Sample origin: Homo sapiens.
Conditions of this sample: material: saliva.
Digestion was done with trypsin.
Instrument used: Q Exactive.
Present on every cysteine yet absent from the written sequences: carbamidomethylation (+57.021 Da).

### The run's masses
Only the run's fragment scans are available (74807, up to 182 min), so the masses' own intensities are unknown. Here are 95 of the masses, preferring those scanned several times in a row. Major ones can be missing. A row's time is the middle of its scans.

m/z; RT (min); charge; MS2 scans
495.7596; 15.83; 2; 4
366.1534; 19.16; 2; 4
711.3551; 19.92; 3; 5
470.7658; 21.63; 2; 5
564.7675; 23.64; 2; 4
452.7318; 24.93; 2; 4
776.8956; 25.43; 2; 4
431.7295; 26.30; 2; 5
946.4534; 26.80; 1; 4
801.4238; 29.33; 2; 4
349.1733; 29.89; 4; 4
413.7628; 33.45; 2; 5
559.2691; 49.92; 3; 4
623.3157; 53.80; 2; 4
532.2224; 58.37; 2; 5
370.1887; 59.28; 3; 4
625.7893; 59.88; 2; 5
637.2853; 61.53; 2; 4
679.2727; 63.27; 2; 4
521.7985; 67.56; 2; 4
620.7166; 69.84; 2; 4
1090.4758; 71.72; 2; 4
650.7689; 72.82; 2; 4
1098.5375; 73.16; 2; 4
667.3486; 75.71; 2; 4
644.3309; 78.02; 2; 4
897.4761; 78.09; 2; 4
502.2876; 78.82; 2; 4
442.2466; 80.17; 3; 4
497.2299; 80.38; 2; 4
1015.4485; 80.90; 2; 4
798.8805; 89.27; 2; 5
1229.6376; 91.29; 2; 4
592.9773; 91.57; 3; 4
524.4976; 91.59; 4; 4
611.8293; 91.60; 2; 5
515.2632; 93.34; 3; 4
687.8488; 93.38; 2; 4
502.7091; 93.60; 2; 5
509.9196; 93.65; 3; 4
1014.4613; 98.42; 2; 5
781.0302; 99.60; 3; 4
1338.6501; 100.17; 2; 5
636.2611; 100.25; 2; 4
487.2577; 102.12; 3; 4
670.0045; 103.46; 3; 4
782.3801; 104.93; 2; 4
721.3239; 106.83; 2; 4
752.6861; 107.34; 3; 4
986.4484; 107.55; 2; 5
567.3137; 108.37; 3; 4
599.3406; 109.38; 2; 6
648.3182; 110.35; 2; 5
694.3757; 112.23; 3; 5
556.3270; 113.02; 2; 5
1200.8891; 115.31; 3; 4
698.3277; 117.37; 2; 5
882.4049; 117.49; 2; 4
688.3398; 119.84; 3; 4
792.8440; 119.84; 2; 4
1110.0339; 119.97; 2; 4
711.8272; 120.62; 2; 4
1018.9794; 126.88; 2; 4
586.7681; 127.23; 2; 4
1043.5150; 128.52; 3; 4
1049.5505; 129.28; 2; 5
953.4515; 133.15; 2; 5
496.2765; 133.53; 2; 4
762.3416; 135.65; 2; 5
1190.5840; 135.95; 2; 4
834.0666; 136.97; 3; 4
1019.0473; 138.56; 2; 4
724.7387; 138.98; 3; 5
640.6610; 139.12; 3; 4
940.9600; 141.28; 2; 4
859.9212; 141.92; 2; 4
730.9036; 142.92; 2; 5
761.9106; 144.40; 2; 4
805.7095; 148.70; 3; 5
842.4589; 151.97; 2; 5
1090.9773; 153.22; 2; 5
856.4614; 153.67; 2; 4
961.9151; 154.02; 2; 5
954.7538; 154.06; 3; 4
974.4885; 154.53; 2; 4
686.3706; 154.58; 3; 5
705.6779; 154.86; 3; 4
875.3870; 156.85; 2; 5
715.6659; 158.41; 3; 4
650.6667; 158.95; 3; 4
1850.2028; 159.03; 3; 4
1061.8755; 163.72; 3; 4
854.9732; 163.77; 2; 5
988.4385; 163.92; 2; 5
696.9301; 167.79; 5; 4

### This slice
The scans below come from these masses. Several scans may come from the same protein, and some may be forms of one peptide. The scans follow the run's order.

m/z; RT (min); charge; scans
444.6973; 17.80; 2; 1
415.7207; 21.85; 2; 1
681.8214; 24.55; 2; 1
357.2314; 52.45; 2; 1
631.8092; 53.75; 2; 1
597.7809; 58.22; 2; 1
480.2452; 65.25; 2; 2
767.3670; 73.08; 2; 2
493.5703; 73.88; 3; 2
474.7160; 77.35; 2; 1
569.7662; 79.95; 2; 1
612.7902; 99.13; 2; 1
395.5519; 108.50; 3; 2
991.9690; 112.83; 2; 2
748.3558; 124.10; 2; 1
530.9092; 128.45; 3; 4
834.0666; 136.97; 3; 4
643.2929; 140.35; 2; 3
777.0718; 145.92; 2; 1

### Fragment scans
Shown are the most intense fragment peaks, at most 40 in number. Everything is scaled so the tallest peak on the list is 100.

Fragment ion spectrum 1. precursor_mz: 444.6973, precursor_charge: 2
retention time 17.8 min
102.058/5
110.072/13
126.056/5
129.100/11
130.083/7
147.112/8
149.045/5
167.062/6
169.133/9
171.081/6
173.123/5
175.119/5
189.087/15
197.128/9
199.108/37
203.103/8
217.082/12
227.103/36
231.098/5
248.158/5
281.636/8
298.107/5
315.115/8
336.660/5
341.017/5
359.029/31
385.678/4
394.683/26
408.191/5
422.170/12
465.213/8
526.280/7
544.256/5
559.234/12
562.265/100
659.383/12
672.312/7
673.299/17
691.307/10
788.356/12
Assigned peaks: a2 at 189.09; imm H at 110.07; y3 at 422.17; y4 at 559.23; b2 at 217.08; y1 at 147.11; y5 at 672.31; y5²⁺ at 336.66
Best candidate: SELHCDK, 60% or another sequence or form, 40%
From: Hemoglobin subunit beta (HBB, P68871) (or a close relative), if the peptide is right

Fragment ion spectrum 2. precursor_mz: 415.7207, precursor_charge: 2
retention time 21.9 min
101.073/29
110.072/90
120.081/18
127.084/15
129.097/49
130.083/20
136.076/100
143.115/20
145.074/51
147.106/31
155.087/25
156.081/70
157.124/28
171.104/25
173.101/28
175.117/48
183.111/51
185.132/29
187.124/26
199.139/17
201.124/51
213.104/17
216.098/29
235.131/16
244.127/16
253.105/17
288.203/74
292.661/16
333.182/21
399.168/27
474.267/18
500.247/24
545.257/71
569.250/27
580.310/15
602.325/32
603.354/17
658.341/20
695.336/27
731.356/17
Assigned peaks: a2 at 201.12; y1 at 175.12; y6 at 602.33; y3 at 333.18; y6-H2O²⁺ at 292.66
Best candidate: IDPATSAR, 35% or another sequence or form, 65%
From: Plectin (PLEC, Q15149), if the peptide is right

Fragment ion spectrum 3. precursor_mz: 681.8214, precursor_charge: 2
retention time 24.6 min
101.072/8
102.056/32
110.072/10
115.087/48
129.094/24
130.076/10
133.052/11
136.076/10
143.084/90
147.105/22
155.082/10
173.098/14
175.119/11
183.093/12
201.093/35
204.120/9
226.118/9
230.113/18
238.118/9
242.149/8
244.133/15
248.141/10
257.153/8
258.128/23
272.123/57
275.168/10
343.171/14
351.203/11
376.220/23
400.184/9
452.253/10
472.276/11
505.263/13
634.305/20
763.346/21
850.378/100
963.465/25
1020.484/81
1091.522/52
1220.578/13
Assigned peaks: y7 at 850.38; b2 at 143.08; y9 at 1020.48; b3 at 272.12; y10 at 1091.52; a2 at 115.09; imm E at 102.06; y8 at 963.47; y3 at 376.22; y6 at 763.35; y5 at 634.31; internal TQ at 230.11; a3 at 244.13; y11 at 1220.58; y4 at 505.26; y2 at 275.17; b5 at 400.18; imm Q at 101.07; internal AGL at 242.15
Best candidate: AAEAGLSEEETQK, 99%
From: Homeodomain-only protein (HOPX, Q9BPY8)

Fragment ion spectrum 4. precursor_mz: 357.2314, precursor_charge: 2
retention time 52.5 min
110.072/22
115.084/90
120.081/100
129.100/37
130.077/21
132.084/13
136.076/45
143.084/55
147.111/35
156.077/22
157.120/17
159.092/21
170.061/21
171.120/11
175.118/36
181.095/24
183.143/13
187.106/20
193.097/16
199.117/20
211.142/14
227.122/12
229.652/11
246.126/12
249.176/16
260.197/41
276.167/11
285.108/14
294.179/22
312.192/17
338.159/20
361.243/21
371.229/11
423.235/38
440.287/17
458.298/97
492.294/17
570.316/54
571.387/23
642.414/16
Assigned peaks: y4 at 458.30; b2 at 143.08; y1 at 147.11; y5 at 571.39; internal PLT-H2O at 294.18; y3 at 361.24; internal PLT at 312.19; y4-H2O at 440.29; y6 at 642.41; y4²⁺ at 229.65
Best candidate: AALPLTK, 95%
From: Single-minded homolog 1 (SIM1, P81133)

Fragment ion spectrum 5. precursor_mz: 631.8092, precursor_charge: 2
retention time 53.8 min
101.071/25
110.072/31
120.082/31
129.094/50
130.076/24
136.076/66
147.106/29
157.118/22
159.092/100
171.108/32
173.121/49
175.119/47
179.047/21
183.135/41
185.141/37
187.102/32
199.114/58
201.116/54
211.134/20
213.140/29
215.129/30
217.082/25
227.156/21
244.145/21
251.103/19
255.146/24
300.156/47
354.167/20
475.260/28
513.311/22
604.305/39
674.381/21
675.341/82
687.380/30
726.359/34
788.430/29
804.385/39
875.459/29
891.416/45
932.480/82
Assigned peaks: imm W at 159.09; y9 at 932.48; y1 at 175.12; y6 at 687.38; y7 at 788.43; y8 at 875.46; imm Q at 101.07; y4 at 513.31
Best candidate: SGWGSTSSPQLR, 98%
From: Kallikrein-11 (KLK11, Q9UBX7)
Likely interfering peptide: QELSEAEQATR/2 at m/z 631.30, with y4 at 475.26; y5 at 604.31; y6 at 675.34; y7 at 804.39; y8 at 891.42

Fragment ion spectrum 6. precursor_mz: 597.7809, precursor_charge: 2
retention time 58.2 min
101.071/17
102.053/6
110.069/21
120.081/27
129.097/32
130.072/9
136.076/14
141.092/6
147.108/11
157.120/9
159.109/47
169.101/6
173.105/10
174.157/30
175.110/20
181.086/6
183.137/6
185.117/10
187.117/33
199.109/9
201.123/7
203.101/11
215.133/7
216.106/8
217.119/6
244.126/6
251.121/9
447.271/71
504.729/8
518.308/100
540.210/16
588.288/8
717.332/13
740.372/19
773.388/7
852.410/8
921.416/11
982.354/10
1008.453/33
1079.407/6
Assigned peaks: y8 at 1008.45; imm F at 120.08; imm H at 110.07; y5 at 717.33; y7 at 921.42; y4 at 588.29; y8²⁺ at 504.73
Best candidate: SVSGFEEFHR, 80% or another sequence or form, 20%
From: Thioredoxin domain-containing protein 17 (TXNDC17, Q9BRA2), if the peptide is right

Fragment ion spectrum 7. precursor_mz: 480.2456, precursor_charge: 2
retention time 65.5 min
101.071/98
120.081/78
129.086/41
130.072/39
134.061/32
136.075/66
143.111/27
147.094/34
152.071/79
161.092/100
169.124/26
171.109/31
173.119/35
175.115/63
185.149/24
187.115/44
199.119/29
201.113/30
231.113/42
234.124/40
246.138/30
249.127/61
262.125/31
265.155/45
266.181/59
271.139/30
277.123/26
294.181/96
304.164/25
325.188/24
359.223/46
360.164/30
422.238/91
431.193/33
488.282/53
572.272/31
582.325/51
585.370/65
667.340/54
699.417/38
Assigned peaks: y2 at 161.09; imm Q at 101.07; imm F at 120.08; a2 at 249.13; y6 at 582.33; b5 at 572.27; y3-H2O at 271.14; b2 at 277.12
Best candidate: EFTPPVQAA, 65% or another sequence or form, 35%
From: Hemoglobin subunit beta (HBB, P68871) (or a close relative), if the peptide is right

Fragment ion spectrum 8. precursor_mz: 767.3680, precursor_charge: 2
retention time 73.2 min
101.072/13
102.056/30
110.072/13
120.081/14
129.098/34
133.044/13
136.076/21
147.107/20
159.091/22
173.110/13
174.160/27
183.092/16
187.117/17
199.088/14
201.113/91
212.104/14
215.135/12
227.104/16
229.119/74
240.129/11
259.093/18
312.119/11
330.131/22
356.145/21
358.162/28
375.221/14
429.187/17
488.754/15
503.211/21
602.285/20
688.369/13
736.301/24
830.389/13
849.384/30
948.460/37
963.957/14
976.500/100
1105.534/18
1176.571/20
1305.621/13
Assigned peaks: y8 at 976.50; b2 at 229.12; imm E at 102.06; b3 at 358.16; internal EEA at 330.13; internal PEEF at 503.21; internal EPE at 356.15; internal PEEFV at 602.29; y10 at 1176.57; y9 at 1105.53; y8²⁺ at 488.75; y3 at 375.22; imm F at 120.08; y11 at 1305.62; internal EEA-H2O at 312.12
Best candidate: VEEAEPEEFVVEK, 90%
From: Chromobox protein homolog 3 (CBX3, Q13185)

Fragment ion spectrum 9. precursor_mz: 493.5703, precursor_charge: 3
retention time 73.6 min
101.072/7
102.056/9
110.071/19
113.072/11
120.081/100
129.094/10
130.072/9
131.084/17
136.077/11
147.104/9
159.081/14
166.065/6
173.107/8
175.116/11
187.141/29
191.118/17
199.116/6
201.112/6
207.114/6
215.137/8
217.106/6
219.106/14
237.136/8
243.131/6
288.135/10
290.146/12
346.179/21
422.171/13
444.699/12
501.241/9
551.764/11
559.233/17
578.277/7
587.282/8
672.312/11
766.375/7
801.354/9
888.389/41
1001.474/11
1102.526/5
Assigned peaks: imm F at 120.08; y7 at 888.39; imm H at 110.07; y4 at 559.23; a2 at 131.08; y3 at 422.17; y7²⁺ at 444.70; y8 at 1001.47; y9²⁺ at 551.76; y5 at 672.31; b3-H2O at 288.14; y6 at 801.35; imm E at 102.06; y8²⁺ at 501.24; y10²⁺ at 587.28; y10-H2O²⁺ at 578.28; y9 at 1102.53
Best candidate: GTFATLSELHCDK, 99%
From: Hemoglobin subunit beta (HBB, P68871) (or a close relative)

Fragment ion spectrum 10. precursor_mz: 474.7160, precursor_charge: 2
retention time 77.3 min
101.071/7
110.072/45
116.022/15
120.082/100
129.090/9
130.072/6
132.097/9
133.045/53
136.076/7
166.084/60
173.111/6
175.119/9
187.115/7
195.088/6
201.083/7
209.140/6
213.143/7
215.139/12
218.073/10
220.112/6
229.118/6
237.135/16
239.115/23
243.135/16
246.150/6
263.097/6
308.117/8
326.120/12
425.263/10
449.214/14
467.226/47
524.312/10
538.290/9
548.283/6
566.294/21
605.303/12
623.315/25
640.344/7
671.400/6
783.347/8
Assigned peaks: none
Best candidate: none found

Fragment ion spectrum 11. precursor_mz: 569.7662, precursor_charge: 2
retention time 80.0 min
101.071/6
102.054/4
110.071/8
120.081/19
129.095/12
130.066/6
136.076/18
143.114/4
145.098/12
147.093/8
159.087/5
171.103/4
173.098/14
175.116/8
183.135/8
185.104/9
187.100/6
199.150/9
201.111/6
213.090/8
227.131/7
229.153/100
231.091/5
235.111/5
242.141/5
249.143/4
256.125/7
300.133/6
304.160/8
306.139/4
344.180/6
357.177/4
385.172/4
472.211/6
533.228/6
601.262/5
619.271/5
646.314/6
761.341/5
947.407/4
Assigned peaks: y2 at 229.15; imm F at 120.08; a2 at 145.10; b3-H2O at 256.13; y3 at 344.18; b5-H2O at 472.21; b6-H2O at 619.27; imm E at 102.05; b4-H2O at 385.17
Best candidate: TATESFASDPI, 60% or another sequence or form, 40%
From: Pyruvate kinase PKM (PKM, P14618), if the peptide is right

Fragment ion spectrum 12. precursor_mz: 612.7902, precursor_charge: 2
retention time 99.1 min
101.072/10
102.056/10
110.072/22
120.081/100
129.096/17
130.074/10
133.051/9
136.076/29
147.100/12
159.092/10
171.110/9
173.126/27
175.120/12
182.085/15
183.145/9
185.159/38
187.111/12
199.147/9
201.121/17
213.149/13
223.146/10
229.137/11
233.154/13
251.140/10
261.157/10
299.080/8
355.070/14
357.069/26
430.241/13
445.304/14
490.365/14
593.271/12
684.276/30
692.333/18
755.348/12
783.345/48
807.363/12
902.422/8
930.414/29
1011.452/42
Assigned peaks: imm F at 120.08; b7 at 783.35; b6 at 684.28; b8 at 930.41; imm Y at 136.08; imm H at 110.07; a7 at 755.35; imm E at 102.06; a8 at 902.42
Best candidate: HISEGCVFIY, 50% or another sequence or form, 50%
From: Thioredoxin domain-containing protein 17 (TXNDC17, Q9BRA2), if the peptide is right

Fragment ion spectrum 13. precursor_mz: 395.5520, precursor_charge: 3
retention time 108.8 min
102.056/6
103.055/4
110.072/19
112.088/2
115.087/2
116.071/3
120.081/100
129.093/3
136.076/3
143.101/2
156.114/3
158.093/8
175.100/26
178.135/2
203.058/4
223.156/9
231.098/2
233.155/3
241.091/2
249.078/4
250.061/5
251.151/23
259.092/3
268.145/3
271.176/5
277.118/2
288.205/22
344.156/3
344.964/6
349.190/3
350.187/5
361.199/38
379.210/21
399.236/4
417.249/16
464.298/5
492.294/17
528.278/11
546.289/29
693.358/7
Assigned peaks: imm F at 120.08; b3-H2O at 361.20; y4 at 546.29; b2 at 251.15; y2 at 288.21; b3 at 379.21; imm H at 110.07; b4 at 492.29; y3 at 417.25; y4-H2O at 528.28; a2 at 223.16; y1-NH3 at 158.09; y5 at 693.36; imm E at 102.06; a4 at 464.30; y2-NH3 at 271.18; y3-H2O at 399.24; internal EE at 259.09; internal EE-CO at 231.10; imm R-NH3 at 112.09; internal FE at 277.12
Best candidate: HLQLFEELR, 99%
From: Pyruvate kinase PKM (PKM, P14618)

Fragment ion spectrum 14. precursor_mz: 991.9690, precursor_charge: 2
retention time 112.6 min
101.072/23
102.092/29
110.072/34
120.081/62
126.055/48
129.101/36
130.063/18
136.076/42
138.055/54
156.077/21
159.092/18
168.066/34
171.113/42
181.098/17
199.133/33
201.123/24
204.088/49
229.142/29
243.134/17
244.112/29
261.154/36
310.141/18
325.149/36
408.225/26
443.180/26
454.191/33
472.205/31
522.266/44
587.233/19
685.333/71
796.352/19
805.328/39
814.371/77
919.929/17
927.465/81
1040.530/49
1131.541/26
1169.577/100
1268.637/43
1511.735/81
Assigned peaks: b11 at 1169.58; y12 at 1511.74; y7 at 927.47; b8 at 814.37; y5 at 685.33; imm F at 120.08; y8 at 1040.53; y4 at 522.27; y10 at 1268.64; imm Y at 136.08; b4-H2O at 325.15; y2 at 261.15; y1-H2O at 129.10; b5-H2O at 454.19; b5 at 472.21; y3 at 408.23; internal PTED at 443.18; imm Q at 101.07; b6 at 587.23; b8-H2O at 796.35; y15²⁺ at 919.93; internal EI at 243.13
Best candidate: SGPTEDQVEILEYNFNK, 99%
From: Homeodomain-only protein (HOPX, Q9BPY8)

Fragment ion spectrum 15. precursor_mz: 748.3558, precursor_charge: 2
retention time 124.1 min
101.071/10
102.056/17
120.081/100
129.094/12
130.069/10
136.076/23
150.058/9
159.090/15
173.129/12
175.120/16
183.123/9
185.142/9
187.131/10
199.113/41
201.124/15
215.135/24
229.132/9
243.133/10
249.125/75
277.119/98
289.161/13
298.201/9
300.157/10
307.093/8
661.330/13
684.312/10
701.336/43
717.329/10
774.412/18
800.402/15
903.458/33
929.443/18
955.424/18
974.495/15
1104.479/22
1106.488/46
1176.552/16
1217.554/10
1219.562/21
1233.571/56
Assigned peaks: imm F at 120.08; b11 at 1233.57; b7 at 903.46; b6 at 774.41; imm E at 102.06; b10 at 1176.55; b8 at 974.50; b5 at 661.33; y1 at 150.06
Best candidate: RFDEILEASDGIM, 99%
From: Pyruvate kinase PKM (PKM, P14618)

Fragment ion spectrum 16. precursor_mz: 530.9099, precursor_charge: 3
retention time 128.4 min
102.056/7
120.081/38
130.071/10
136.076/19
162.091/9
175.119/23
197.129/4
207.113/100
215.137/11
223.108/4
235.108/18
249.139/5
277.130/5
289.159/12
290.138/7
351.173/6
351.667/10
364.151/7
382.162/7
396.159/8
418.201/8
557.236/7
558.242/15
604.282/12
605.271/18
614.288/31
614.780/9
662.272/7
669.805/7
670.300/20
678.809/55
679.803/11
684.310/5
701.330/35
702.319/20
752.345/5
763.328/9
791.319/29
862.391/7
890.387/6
Assigned peaks: imm F at 120.08; y6 at 701.33; y2-H2O at 235.11; imm E at 102.06; a8 at 862.39; b8 at 890.39
Best candidate: FGVEQDVDMVFASF, 50% or another sequence or form, 50%
From: Pyruvate kinase PKM (PKM, P14618), if the peptide is right

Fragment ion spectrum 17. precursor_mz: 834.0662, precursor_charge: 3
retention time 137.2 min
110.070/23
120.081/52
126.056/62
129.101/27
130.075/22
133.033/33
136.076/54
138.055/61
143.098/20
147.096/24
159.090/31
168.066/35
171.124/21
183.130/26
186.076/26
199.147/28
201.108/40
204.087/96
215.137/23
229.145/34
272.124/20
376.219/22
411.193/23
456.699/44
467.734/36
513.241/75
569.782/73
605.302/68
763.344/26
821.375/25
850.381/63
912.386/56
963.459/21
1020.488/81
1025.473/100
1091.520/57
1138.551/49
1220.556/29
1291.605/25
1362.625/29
Against scan 3, this peptide measures about 1137.55 Da heavier. Shared peaks include that scan's y3, y6, y7, y8, y9, y10 and y11.
Assigned peaks: b9 at 1025.47; y9 at 1020.49; b9²⁺ at 513.24; b10²⁺ at 569.78; b11²⁺ at 605.30; y7 at 850.38; y10 at 1091.52; b8 at 912.39; b10 at 1138.55; b8²⁺ at 456.70; y11 at 1220.56; y13 at 1362.63; y1-H2O at 129.10; y6 at 763.34; y12 at 1291.61; imm H at 110.07; y3 at 376.22; y8 at 963.46; internal AAE at 272.12
Best candidate: HPDSTTLCLIAAEAGLSEEETQK, 99%
From: Homeodomain-only protein (HOPX, Q9BPY8)

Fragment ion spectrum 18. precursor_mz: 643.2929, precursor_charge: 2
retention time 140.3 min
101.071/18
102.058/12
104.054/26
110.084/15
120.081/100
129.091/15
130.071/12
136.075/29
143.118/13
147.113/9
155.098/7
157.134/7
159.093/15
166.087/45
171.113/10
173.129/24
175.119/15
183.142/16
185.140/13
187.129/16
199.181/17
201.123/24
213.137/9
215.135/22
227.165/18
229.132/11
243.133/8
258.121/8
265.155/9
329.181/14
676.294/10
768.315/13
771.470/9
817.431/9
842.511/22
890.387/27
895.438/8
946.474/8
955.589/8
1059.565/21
Assigned peaks: imm F at 120.08; y1 at 166.09; b8 at 890.39; imm M at 104.05; imm Q at 101.07; b6 at 676.29; y2 at 265.16
Best candidate: FGVEQDVDMVF, 80% or another sequence or form, 20%
From: Pyruvate kinase PKM (PKM, P14618), if the peptide is right

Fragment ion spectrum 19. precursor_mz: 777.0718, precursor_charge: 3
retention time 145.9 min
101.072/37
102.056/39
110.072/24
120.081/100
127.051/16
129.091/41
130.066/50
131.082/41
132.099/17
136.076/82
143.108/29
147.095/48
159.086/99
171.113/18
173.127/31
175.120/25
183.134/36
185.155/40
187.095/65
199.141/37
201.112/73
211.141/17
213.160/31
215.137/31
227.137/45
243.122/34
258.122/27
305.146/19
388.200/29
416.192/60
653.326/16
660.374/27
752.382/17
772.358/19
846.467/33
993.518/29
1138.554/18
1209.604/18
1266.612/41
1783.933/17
Assigned peaks: none
Best candidate: unidentified

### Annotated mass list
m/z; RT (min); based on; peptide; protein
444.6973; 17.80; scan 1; SELHCDK (uncertain); HBB (or a close relative), if the peptide is right
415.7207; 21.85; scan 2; IDPATSAR (only a guess); PLEC, if the peptide is right
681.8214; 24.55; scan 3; AAEAGLSEEETQK; HOPX
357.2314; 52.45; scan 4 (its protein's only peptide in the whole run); AALPLTK; SIM1 (rests on one peptide)
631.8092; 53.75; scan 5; SGWGSTSSPQLR; KLK11
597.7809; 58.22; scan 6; SVSGFEEFHR (uncertain); TXNDC17, if the peptide is right
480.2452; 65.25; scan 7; EFTPPVQAA (uncertain); HBB (or a close relative), if the peptide is right
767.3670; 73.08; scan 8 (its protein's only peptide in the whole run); VEEAEPEEFVVEK; CBX3 (rests on one peptide)
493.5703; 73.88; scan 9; GTFATLSELHCDK; HBB (or a close relative)
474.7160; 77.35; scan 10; unlabelled; -
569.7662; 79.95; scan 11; TATESFASDPI (uncertain); PKM, if the peptide is right
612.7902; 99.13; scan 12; HISEGCVFIY (uncertain); TXNDC17, if the peptide is right
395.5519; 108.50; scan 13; HLQLFEELR; PKM
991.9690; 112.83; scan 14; SGPTEDQVEILEYNFNK; HOPX
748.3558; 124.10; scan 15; RFDEILEASDGIM; PKM
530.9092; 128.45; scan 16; FGVEQDVDMVFASF (only a guess); PKM, if the peptide is right
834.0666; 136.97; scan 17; HPDSTTLCLIAAEAGLSEEETQK; HOPX
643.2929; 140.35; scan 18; FGVEQDVDMVF (uncertain); PKM, if the peptide is right
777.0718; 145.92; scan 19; unlabelled; -

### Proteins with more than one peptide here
- Scans 3, 14 and 17: 3 peptides of Homeodomain-only protein (HOPX, Q9BPY8). These scans cover residues 7-23 and 27-49 of its 73 residues.
- Scans 13 and 15: 2 peptides of Pyruvate kinase PKM (PKM, P14618). These scans cover residues 279-291 and 391-399 of its 531 residues. Scans 11, 16 and 18 may belong here too.